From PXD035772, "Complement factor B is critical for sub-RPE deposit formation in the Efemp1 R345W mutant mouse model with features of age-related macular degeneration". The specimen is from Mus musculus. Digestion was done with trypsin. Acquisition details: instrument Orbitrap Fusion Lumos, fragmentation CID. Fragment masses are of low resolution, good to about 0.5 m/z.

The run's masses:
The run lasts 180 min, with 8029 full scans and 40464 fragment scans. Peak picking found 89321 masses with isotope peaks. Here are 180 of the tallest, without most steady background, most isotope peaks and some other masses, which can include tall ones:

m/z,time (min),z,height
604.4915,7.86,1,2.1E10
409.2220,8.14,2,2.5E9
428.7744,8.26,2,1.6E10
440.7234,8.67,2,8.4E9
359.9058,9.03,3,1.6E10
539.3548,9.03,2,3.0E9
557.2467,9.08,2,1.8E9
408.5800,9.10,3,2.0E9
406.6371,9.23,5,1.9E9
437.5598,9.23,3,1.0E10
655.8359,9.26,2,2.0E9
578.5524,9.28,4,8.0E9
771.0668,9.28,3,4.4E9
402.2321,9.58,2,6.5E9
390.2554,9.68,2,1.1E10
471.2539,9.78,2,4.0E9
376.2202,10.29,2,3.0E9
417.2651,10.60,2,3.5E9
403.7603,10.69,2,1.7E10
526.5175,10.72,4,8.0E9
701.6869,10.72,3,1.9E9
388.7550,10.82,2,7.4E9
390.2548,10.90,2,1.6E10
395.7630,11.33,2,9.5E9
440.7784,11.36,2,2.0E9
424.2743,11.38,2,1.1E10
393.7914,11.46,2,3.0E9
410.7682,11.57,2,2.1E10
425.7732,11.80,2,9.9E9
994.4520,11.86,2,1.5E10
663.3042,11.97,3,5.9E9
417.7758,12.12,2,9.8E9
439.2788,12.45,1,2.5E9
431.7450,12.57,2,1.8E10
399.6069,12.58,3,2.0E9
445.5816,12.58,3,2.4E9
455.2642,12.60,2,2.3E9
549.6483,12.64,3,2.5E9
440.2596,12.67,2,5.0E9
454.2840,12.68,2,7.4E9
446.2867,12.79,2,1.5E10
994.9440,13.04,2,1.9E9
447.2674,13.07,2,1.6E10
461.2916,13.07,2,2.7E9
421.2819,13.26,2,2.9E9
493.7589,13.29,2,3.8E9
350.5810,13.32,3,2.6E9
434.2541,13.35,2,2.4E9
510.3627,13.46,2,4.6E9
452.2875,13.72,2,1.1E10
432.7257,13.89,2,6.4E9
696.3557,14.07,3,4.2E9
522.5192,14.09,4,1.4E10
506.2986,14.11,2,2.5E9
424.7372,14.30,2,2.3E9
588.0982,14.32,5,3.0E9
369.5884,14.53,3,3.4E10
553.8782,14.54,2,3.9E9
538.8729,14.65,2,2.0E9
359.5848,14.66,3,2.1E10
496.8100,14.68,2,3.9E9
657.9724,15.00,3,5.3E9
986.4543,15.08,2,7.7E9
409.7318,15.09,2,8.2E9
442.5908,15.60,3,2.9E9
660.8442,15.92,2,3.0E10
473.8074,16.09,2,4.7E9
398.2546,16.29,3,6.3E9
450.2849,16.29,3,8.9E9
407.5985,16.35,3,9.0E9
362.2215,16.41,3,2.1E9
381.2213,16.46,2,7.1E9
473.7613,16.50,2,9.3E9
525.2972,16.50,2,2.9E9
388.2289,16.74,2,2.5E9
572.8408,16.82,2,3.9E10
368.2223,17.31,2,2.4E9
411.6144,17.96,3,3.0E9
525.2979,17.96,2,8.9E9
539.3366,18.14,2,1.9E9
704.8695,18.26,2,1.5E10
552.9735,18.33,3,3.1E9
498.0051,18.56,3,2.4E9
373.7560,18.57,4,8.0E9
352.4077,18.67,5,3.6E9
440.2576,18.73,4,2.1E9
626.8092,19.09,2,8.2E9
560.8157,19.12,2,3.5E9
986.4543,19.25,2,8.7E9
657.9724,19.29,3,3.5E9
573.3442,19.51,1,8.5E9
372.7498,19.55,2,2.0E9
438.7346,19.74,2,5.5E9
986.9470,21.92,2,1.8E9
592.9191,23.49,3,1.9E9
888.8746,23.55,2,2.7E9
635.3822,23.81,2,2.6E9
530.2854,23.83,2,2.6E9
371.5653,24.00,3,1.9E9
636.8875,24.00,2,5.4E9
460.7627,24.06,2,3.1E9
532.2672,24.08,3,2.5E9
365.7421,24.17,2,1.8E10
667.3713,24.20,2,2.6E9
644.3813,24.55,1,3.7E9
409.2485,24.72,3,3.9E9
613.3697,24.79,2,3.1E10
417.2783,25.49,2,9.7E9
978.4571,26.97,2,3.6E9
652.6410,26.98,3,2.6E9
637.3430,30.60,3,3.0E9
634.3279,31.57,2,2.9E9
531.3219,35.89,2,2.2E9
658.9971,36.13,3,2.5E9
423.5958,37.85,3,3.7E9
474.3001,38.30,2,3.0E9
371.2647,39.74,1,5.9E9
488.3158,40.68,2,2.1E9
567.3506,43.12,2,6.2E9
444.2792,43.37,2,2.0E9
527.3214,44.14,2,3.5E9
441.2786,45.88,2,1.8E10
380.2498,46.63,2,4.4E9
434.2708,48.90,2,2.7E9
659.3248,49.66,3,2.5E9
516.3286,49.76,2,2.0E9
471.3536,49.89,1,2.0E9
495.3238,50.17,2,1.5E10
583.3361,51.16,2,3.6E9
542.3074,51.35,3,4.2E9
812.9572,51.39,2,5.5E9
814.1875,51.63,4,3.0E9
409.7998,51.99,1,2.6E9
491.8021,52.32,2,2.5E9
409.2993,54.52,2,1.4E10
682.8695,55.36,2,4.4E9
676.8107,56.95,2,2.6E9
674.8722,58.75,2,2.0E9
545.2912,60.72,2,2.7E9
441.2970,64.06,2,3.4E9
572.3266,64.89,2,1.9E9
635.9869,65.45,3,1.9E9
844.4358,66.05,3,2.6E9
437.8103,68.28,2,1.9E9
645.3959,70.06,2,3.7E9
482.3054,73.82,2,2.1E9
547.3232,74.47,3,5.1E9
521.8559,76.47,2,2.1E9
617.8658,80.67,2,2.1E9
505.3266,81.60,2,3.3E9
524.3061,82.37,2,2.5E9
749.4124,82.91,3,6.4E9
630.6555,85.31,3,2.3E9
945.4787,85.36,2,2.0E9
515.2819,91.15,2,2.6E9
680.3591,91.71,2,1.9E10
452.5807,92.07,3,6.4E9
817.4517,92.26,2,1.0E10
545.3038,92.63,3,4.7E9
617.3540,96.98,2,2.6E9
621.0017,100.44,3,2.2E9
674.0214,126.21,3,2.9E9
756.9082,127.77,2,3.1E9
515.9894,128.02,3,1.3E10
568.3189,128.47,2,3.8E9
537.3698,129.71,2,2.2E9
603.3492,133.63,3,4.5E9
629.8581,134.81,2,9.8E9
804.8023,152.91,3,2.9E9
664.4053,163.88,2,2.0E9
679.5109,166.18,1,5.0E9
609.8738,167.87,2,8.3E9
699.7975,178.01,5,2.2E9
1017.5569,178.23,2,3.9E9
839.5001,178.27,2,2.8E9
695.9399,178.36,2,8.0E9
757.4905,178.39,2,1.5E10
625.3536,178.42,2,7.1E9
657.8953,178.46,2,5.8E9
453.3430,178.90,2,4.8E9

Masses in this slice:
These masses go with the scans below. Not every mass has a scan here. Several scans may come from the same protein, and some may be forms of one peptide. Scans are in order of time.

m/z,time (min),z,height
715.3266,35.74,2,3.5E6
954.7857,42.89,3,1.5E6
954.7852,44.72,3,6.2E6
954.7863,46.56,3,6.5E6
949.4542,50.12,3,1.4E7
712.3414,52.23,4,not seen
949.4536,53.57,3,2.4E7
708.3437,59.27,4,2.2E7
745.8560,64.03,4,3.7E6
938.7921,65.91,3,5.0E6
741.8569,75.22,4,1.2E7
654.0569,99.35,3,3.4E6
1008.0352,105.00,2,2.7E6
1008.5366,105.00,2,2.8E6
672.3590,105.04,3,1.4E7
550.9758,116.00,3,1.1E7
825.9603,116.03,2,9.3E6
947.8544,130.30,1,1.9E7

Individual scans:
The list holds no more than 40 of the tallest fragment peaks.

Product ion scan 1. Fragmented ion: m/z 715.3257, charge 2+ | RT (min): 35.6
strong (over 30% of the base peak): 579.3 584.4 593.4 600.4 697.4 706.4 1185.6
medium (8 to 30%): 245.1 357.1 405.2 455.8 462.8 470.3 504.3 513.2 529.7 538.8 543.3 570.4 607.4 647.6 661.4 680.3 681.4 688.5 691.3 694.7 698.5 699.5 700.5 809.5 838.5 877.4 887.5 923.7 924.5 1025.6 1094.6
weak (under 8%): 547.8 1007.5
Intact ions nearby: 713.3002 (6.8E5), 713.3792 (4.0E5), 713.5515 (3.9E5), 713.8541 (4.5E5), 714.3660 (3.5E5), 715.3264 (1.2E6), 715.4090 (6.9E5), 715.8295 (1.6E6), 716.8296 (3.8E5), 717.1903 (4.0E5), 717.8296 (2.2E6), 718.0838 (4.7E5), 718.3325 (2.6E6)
What each peak is: y2 +PE 245.1; y3 +C(+57.02) 405.2; b3 +(+229.16)-ELA 543.3; b4 +H 680.3; b5 +E 809.5; b6 +D 924.5; b6^2 462.8; b7 +T 1025.6; b7^2 513.2; b8 +C(+57.02) 1185.6; b8^2 593.4; b7-H2O 1007.5; precursor-H2O^2 706.4
Sequences that fit:
1. (+229.16)-ELAHEDTC(+57.02)PE (very high, 98%)
Source protein: Odorant-binding protein 1b (Obp1b, A2AEP0)

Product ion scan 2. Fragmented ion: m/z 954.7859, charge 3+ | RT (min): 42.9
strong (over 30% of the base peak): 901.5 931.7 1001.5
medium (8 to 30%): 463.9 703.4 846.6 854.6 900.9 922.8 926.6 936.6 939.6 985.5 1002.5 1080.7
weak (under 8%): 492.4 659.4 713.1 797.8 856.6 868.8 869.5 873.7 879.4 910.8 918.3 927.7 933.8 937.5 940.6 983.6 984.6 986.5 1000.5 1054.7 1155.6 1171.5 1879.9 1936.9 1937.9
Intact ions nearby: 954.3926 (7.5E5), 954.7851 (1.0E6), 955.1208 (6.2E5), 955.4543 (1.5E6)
What each peak is: y4 659.4; y7 +PP(+15.99)G 926.6; y7^2 463.9; y8 +G 983.6; y8^2 492.4; y9 +A 1054.7; y13^2 713.1; y16^2 +PP(+15.99)G 846.6; y18^2 +P(+15.99)G 931.7; y21^2 +P(+15.99)GQ 1080.7; b5 703.4; b8 +P(+15.99)GQ 1001.5; b10 +P(+15.99)G 1171.5; b18 1879.9; b19 +G 1936.9; y18-H2O^2 or y18-NH3^2 922.8; y7 iso1 927.7; y8 iso1 984.6; b8 iso1 1002.5; b19 iso1 1937.9
Sequences that fit:
1. (+229.16)-GEDGDP(+15.99)GQP(+15.99)GPP(+15.99)GPSGEAGPP(+15.99)GP(+15.99)P(+15.99)GK(+229.16) (very low, 30%)
Source protein: Collagen alpha-1(XI) chain (Col11a1, Q61245), if the peptide is right

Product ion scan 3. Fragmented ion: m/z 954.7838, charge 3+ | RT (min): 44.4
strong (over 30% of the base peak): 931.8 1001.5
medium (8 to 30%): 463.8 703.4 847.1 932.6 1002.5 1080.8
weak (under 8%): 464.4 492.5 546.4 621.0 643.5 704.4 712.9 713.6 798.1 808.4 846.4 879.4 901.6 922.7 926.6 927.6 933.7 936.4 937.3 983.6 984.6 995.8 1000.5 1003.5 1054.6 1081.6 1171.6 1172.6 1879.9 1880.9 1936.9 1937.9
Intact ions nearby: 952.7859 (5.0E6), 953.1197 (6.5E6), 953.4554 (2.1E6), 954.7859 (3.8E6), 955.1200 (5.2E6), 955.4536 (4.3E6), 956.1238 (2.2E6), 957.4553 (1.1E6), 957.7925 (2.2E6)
What each peak is: y3 +P(+15.99)GK(+229.16) 546.4; y4 +P 643.5; y7 +P(+15.99)P(+15.99)G 926.6; y7^2 463.8; y8 +G 983.6; y8^2 492.5; y9 +A 1054.6; y16^2 846.4; y18^2 +P(+15.99)G 931.8; y21^2 +P(+15.99)GQ 1080.8; b5 703.4; b8 +P(+15.99)GQ 1001.5; b10 +P(+15.99)G 1171.6; b18 1879.9; b19 +G 1936.9; y18-H2O^2 922.7; b5 iso1 704.4; y7 iso1 927.6; y8 iso1 984.6; b8 iso1 1002.5; b10 iso1 1172.6; b18 iso1 1880.9; b19 iso1 1937.9
Sequences that fit:
1. (+229.16)-GEDGDP(+15.99)GQP(+15.99)GPP(+15.99)GPSGEAGP(+15.99)P(+15.99)GPP(+15.99)GK(+229.16) (very low, 35%)
Source protein: Collagen alpha-1(XI) chain (Col11a1, Q61245), if the peptide is right

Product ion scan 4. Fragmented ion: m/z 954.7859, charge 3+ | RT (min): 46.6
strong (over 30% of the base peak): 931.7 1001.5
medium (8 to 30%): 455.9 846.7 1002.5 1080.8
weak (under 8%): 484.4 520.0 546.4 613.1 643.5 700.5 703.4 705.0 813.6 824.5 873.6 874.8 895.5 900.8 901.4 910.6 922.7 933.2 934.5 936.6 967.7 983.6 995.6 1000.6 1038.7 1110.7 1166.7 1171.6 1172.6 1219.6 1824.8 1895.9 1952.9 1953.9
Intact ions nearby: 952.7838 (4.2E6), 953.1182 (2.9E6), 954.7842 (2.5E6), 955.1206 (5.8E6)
What each peak is: y3 +P(+15.99)GK(+229.16) 546.4; y4 +P 643.5; y5 +G 700.5; y6 +P(+15.99) 813.6; y7 +P 910.6; y7^2 455.9; y8 +G 967.7; y8^2 484.4; y9 +A 1038.7; y13^2 705.0; y16^2 +P(+15.99)P(+15.99)G 846.7; y18^2 +P(+15.99)G 931.7; y21^2 +P(+15.99)GQ 1080.8; b5 703.4; b7 +P(+15.99)G 873.6; b8 +Q 1001.5; b10 +P(+15.99)G 1171.6; b17 1824.8; b18 +A 1895.9; b19 +G 1952.9; y18-H2O^2 922.7; b8 iso1 1002.5; b10 iso1 1172.6; b19 iso1 1953.9
Sequences that fit:
1. (+229.16)-GEDGDP(+15.99)GQP(+15.99)GP(+15.99)P(+15.99)GPSGEAGPP(+15.99)GPP(+15.99)GK(+229.16) (low, 60%)
2. (+229.16)-GEDGDP(+15.99)GQP(+15.99)GPP(+15.99)GP(+15.99)SGEAGPP(+15.99)GPP(+15.99)GK(+229.16) (very low, 15%)
The fragments leave the site open.
Source protein: Collagen alpha-1(XI) chain (Col11a1, Q61245), if the peptide is right

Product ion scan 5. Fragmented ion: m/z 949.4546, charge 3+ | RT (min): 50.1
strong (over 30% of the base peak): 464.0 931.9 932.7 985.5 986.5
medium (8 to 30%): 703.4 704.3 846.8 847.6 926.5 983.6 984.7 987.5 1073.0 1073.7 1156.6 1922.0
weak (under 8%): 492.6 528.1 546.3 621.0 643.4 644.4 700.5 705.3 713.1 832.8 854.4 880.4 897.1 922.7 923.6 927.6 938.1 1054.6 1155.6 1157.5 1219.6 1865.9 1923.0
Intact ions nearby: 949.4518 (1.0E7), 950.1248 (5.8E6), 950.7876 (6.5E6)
What each peak is: y3 +P(+15.99)GK(+229.16) 546.3; y4 +P 643.4; y5 +G 700.5; y7 +P(+15.99)P(+15.99) 926.5; y7^2 464.0; y8 +G 983.6; y8^2 492.6; y9 +A 1054.6; y9^2 528.1; y11^2 +GE 621.0; y13^2 +PS 713.1; y16^2 +PP(+15.99)G 846.8; y18^2 +P(+15.99)G 931.9; y21^2 +PGQ 1073.0; b5 703.4; b8 +PGQ 985.5; b10 +P(+15.99)G 1155.6; b17^2 897.1; y18-H2O^2 922.7; b5 iso1 704.3; b8 iso1 986.5
Sequences that fit:
1. (+229.16)-GEDGDPGQP(+15.99)GPP(+15.99)GPSGEAGP(+15.99)P(+15.99)GPP(+15.99)GK(+229.16) (very low, 30%)
Source protein: Collagen alpha-1(XI) chain (Col11a1, Q61245), if the peptide is right

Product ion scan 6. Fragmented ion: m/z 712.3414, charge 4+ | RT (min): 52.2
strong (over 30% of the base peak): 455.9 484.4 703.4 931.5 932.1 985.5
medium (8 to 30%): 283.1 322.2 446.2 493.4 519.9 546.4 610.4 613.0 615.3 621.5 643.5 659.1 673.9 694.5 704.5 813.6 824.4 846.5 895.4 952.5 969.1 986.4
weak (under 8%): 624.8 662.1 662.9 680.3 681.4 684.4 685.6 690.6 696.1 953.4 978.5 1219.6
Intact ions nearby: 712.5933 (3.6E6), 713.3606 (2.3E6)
What each peak is: y3 +P(+15.99)GK(+229.16) 546.4; y4 +P 643.5; y4^2 322.2; y6 +P(+15.99)G 813.6; y7^2 +P 455.9; y8^2 +G 484.4; y9^2 +A 519.9; y11^2 +GE 613.0; y16^2 846.5; b5 703.4; b8 +PGQ 985.5; b8^2 493.4; b19^2 969.1; y13-H2O^2 696.1; y18^2 or b18-H2O^2 931.5; b5 iso1 704.5; b8 iso1 986.4
Sequences that fit:
1. (+229.16)-GEDGDPGQP(+15.99)GP(+15.99)P(+15.99)GPSGEAGPP(+15.99)GPP(+15.99)GK(+229.16) (very low, 20%)
2. (+229.16)-GEDGDPGQP(+15.99)GPP(+15.99)GP(+15.99)SGEAGPP(+15.99)GPP(+15.99)GK(+229.16) (very low, 15%)
The fragments leave the site open.
Source protein: Collagen alpha-1(XI) chain (Col11a1, Q61245), if the peptide is right

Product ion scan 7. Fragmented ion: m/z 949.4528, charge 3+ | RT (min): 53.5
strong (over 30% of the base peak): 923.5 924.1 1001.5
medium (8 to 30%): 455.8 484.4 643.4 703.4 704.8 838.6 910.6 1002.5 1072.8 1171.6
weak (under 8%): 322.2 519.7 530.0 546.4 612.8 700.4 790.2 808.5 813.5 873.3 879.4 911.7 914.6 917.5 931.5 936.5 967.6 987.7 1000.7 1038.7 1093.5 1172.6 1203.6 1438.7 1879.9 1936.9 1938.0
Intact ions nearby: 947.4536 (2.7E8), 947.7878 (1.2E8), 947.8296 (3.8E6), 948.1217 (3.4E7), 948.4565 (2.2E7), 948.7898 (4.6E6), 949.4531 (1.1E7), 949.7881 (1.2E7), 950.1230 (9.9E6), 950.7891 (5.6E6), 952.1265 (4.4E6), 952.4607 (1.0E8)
What each peak is: y3 +P(+15.99)GK(+229.16) 546.4; y4 +P 643.4; y4^2 322.2; y5 +G 700.4; y6 +P(+15.99) 813.5; y7 +P 910.6; y7^2 455.8; y8 +G 967.6; y8^2 484.4; y9 +A 1038.7; y9^2 519.7; y11^2 +GE 612.8; y13^2 +PS 704.8; y15^2 +P(+15.99)G 790.2; y16^2 +P 838.6; y18^2 +P(+15.99)G 923.5; y19^2 +Q 987.7; y21^2 +P(+15.99)G 1072.8; b5 703.4; b7 +P(+15.99)G 873.3; b8 +Q 1001.5; b10 +P(+15.99)G 1171.6; b13 +PP(+15.99)G 1438.7; b18 1879.9; b19 +G 1936.9; y18-H2O^2 914.6; b18-H2O^2 931.5; b22-H2O^2 1093.5; y7 iso1 911.7; b8 iso1 1002.5; b10 iso1 1172.6; b19 iso1 1938.0
Sequences that fit:
1. (+229.16)-GEDGDP(+15.99)GQP(+15.99)GPP(+15.99)GPSGEAGPP(+15.99)GPP(+15.99)GK(+229.16) (moderate, 70%)
Source protein: Collagen alpha-1(XI) chain (Col11a1, Q61245), if the peptide is right

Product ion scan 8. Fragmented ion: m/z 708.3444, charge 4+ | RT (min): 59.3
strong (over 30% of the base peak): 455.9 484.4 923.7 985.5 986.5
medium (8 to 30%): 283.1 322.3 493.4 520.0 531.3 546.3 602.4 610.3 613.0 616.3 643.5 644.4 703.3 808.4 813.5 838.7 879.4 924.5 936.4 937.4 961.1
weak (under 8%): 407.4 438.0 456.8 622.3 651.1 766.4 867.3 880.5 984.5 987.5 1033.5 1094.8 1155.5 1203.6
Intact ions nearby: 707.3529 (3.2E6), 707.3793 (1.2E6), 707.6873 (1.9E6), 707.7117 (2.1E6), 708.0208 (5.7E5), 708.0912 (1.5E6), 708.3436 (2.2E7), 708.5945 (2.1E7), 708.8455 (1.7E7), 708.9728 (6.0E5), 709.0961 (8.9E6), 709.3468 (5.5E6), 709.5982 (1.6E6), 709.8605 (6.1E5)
What each peak is: y3 +P(+15.99)GK(+229.16) 546.3; y4 +P 643.5; y4^2 322.3; y6 +P(+15.99)G 813.5; y6^2 407.4; y7^2 +P 455.9; y8^2 +G 484.4; y9^2 +A 520.0; y11^2 +GE 613.0; y16^2 838.7; y17^2 +G 867.3; y18^2 +P(+15.99) 923.7; b3 +(+229.16)-GED 531.3; b5 +GD 703.3; b8 +PGQ 985.5; b8^2 493.4; b10 +P(+15.99)G 1155.5; b19^2 961.1; b22^2 +PP(+15.99)G 1094.8; y4 iso1 644.4; b8 iso1 986.5
Sequences that fit:
1. (+229.16)-GEDGDPGQP(+15.99)GPP(+15.99)GPSGEAGPP(+15.99)GPP(+15.99)GK(+229.16) (low, 60%)
Source protein: Collagen alpha-1(XI) chain (Col11a1, Q61245), if the peptide is right

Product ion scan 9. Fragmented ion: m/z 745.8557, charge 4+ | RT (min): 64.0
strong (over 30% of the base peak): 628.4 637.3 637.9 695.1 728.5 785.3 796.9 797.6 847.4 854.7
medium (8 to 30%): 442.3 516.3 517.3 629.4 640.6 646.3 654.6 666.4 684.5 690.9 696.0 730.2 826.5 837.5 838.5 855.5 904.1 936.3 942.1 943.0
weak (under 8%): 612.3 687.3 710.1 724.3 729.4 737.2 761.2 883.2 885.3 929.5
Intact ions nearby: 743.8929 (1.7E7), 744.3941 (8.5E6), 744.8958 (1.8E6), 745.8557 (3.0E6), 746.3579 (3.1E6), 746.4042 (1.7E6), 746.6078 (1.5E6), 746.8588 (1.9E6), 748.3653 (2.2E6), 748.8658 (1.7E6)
What each peak is: y4 442.3; y6 +GE 628.4; y9 +GED 929.5; y12^2 +GMR 637.3; y13^2 +D 695.1; y16^2 +P(+15.99)GD 837.5; b11^2 654.6; b14^2 +P(+15.99)GD 796.9; b15^2 +D 854.7; b16^2 +G 883.2; b21^3 785.3; b23^3 +GE 847.4; b25^3 +IG 904.1; b26^3 +P 936.3; b4-NH3 612.3; b5-H2O 724.3
Sequences that fit:
1. (+229.16)-GERGP(+15.99)QGPP(+15.99)GLP(+15.99)GDDGMRGEDGEIGPR (low, 50%)
2. (+229.16)-GERGPQGP(+15.99)P(+15.99)GLP(+15.99)GDDGMRGEDGEIGPR (very low, 15%)
The fragments leave the site open.
Source protein: Collagen alpha-1(XI) chain (Col11a1, Q61245), if the peptide is right

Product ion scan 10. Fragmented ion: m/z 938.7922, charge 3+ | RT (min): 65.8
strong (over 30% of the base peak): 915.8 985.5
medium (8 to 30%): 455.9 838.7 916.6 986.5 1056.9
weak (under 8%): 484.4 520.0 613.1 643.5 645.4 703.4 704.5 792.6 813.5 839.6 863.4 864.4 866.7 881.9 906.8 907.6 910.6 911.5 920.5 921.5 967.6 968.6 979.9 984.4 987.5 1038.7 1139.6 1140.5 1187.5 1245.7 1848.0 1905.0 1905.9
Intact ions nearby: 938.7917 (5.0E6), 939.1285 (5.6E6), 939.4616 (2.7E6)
What each peak is: y4 643.5; y6 +P(+15.99)G 813.5; y7 +P 910.6; y7^2 455.9; y8 +G 967.6; y8^2 484.4; y9 +A 1038.7; y16^2 838.7; y18^2 +PG 915.8; y21^2 +PGQ 1056.9; b5 703.4; b8 +PGQ 985.5; b10 +PG 1139.6; b18 1848.0; b19 +G 1905.0; y18-H2O^2 906.8; b5 iso1 704.5; y7 iso1 911.5; y8 iso1 968.6; b8 iso1 986.5; b10 iso1 1140.5
Sequences that fit:
1. (+229.16)-GEDGDPGQPGPP(+15.99)GPSGEAGPP(+15.99)GPP(+15.99)GK(+229.16) (very low, 30%)
Source protein: Collagen alpha-1(XI) chain (Col11a1, Q61245), if the peptide is right

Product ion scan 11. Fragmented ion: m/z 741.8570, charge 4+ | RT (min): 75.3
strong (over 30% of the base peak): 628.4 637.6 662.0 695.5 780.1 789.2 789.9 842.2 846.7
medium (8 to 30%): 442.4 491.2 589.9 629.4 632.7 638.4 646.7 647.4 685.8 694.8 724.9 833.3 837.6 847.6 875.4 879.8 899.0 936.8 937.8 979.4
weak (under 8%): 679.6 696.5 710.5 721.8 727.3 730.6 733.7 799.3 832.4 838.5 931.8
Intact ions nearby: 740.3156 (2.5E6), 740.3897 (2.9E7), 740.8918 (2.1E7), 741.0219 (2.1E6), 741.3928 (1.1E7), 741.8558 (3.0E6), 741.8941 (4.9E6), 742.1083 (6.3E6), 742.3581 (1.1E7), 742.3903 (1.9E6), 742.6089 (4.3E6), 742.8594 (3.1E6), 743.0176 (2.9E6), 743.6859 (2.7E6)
What each peak is: y4 442.4; y6 +GE 628.4; y13^2 694.8; y19^2 979.4; b10^2 589.9; b11^2 +L 646.7; b14^2 +P(+15.99)GD 789.2; b15^2 +D 846.7; b16^2 +G 875.4; b24^3 879.8; y20^3 or y13-H2O^2 685.8; y16^2 or b15-H2O^2 837.6
Sequences that fit:
1. (+229.16)-GERGPQGPP(+15.99)GLP(+15.99)GDDGMRGEDGEIGPR (very low, 30%)
Source protein: Collagen alpha-1(XI) chain (Col11a1, Q61245), if the peptide is right

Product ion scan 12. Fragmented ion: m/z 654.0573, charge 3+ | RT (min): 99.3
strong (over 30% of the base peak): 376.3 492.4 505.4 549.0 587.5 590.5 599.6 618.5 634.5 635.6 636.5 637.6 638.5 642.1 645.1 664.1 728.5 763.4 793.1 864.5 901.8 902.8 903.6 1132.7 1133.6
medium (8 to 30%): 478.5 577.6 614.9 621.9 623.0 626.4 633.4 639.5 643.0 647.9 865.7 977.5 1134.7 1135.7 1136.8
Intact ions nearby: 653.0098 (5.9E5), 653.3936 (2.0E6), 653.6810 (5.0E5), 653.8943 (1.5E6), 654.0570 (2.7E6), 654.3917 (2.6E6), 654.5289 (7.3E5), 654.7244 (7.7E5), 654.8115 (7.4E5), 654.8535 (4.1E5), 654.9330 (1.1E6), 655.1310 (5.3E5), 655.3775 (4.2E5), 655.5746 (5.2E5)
What each peak is: y1 +K(+229.16) 376.3; y2 +E 505.4; y3 +E 634.5; y4 +E 763.4; y5 +T 864.5; y6 +L 977.5; b1 +(+229.16)-K(+229.16) 587.5; b5^2 492.4; b6^2 +L 549.0; b7^2 +T 599.6; b8^2 +E 664.1; b9^2 +E 728.5; b10^2 +E 793.1; y3 iso1 635.6; y5 iso1 865.7
Sequences that fit:
1. (+229.16)-K(+229.16)PVAELTEEEK(+229.16) (very high, 99%)
Source protein: Small ribosomal subunit protein uS7m (Mrps7, Q80X85)

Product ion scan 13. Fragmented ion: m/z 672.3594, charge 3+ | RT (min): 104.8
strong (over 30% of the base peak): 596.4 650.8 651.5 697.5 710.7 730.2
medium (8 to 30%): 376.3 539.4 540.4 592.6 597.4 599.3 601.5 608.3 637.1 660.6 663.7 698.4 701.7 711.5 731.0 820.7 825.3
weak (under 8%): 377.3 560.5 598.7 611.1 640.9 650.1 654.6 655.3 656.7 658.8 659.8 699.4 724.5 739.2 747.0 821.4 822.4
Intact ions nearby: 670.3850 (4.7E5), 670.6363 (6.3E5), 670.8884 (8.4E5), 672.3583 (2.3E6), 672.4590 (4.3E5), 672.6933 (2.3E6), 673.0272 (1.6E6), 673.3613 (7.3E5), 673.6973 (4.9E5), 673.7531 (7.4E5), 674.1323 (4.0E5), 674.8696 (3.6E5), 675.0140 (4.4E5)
What each peak is: y1 +K(+229.16) 376.3; y2 +Y 539.4; y3 +G 596.4; y4 +T 697.5; b11^2 710.7; b9-H2O^2 601.5; b10-H2O^2 650.8; b12-H2O^2 730.2; b13^2 or y13-H2O^2 820.7; y1 iso1 377.3; y2 iso1 540.4; y3 iso1 597.4; y4 iso1 698.4
Sequences that fit:
1. (+229.16)-QNGQC(+57.02)SLTTVTGYK(+229.16) (high, 90%)
Source protein: Odorant-binding protein 1b (Obp1b, A2AEP0)

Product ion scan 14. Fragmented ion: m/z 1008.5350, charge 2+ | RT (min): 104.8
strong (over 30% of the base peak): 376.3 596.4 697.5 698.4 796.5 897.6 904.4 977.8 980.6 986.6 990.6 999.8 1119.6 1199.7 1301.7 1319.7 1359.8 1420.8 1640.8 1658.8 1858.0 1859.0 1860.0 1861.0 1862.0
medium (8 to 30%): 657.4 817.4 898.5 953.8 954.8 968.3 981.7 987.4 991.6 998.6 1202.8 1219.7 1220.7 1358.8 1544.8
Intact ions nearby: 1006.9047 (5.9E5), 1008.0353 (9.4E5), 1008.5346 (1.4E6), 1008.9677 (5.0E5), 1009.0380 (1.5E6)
What each peak is: y1 +K(+229.16) 376.3; y3 +GY 596.4; y4 +T 697.5; y5 +V 796.5; y6 +T 897.6; y7 +T 998.6; y10 +C(+57.02)SL 1358.8; b4 657.4; b5 +C(+57.02) 817.4; b6 +S 904.4; b9 +LTT 1219.7; b10-NH3 1301.7; y4 iso1 698.4
Sequences that fit:
1. (+229.16)-QNGQC(+57.02)SLTTVTGYK(+229.16) selected as M+1 (very high, 98%)
Source protein: Odorant-binding protein 1b (Obp1b, A2AEP0)

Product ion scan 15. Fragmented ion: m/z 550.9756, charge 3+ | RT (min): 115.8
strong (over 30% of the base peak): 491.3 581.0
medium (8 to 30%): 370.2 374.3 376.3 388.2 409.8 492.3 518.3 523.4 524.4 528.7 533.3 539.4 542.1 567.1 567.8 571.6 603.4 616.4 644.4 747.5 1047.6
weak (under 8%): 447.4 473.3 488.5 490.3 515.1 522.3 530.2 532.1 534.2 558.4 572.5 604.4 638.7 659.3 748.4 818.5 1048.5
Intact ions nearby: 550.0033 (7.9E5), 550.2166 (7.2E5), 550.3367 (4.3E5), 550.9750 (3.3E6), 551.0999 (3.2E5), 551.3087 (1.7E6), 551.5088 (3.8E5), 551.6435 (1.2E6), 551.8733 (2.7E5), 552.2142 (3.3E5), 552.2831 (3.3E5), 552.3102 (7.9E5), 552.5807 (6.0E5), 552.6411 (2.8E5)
What each peak is: y1 +K(+229.16) 376.3; y2 +D 491.3; y7^2 518.3; b4 616.4; b5 +M 747.5; b5^2 374.3; b6 +A 818.5; b6^2 409.8; b8 +DN 1047.6; b8^2 524.4; b9^2 +I 581.0; y2-H2O 473.3; y2 iso1 492.3; b5 iso1 748.4; b8 iso1 1048.5
Sequences that fit:
1. (+229.16)-TTAIMADNIDK(+229.16) (very high, 99%)
Source protein: Odorant-binding protein 1b (Obp1b, A2AEP0)

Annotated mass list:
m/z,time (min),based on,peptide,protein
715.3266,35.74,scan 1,(+229.16)-ELAHEDTC(+57.02)PE,Obp1b
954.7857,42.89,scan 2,(+229.16)-GEDGDP(+15.99)GQP(+15.99)GPP(+15.99)GPSGEAGPP(+15.99)GP(+15.99)P(+15.99)GK(+229.16) (only a guess),"Col11a1, if the peptide is right"
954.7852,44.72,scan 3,(+229.16)-GEDGDP(+15.99)GQP(+15.99)GPP(+15.99)GPSGEAGP(+15.99)P(+15.99)GPP(+15.99)GK(+229.16) (only a guess),"Col11a1, if the peptide is right"
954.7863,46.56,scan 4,(+229.16)-GEDGDP(+15.99)GQP(+15.99)GP(+15.99)P(+15.99)GPSGEAGPP(+15.99)GPP(+15.99)GK(+229.16) (uncertain),"Col11a1, if the peptide is right"
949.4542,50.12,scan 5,(+229.16)-GEDGDPGQP(+15.99)GPP(+15.99)GPSGEAGP(+15.99)P(+15.99)GPP(+15.99)GK(+229.16) (only a guess),"Col11a1, if the peptide is right"
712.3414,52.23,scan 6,(+229.16)-GEDGDPGQP(+15.99)GP(+15.99)P(+15.99)GPSGEAGPP(+15.99)GPP(+15.99)GK(+229.16) (only a guess),"Col11a1, if the peptide is right"
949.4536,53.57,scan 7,(+229.16)-GEDGDP(+15.99)GQP(+15.99)GPP(+15.99)GPSGEAGPP(+15.99)GPP(+15.99)GK(+229.16) (uncertain),"Col11a1, if the peptide is right"
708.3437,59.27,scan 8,(+229.16)-GEDGDPGQP(+15.99)GPP(+15.99)GPSGEAGPP(+15.99)GPP(+15.99)GK(+229.16) (uncertain),"Col11a1, if the peptide is right"
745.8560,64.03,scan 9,(+229.16)-GERGP(+15.99)QGPP(+15.99)GLP(+15.99)GDDGMRGEDGEIGPR (uncertain),"Col11a1, if the peptide is right"
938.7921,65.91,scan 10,(+229.16)-GEDGDPGQPGPP(+15.99)GPSGEAGPP(+15.99)GPP(+15.99)GK(+229.16) (only a guess),"Col11a1, if the peptide is right"
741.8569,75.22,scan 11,(+229.16)-GERGPQGPP(+15.99)GLP(+15.99)GDDGMRGEDGEIGPR (only a guess),"Col11a1, if the peptide is right"
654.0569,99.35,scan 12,(+229.16)-K(+229.16)PVAELTEEEK(+229.16),Mrps7
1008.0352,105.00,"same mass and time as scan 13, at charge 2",(+229.16)-QNGQC(+57.02)SLTTVTGYK(+229.16),Obp1b
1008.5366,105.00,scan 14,(+229.16)-QNGQC(+57.02)SLTTVTGYK(+229.16) selected as M+1,Obp1b
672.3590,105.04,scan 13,(+229.16)-QNGQC(+57.02)SLTTVTGYK(+229.16),Obp1b
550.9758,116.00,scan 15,(+229.16)-TTAIMADNIDK(+229.16),Obp1b
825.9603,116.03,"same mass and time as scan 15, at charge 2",(+229.16)-TTAIMADNIDK(+229.16),Obp1b
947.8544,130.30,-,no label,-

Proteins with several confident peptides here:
- Scans 1, 13, 14 and 15: 3 peptides of Odorant-binding protein 1b (Obp1b, A2AEP0). These scans cover residues 31-41, 72-85 and 162-171 of its 171 residues.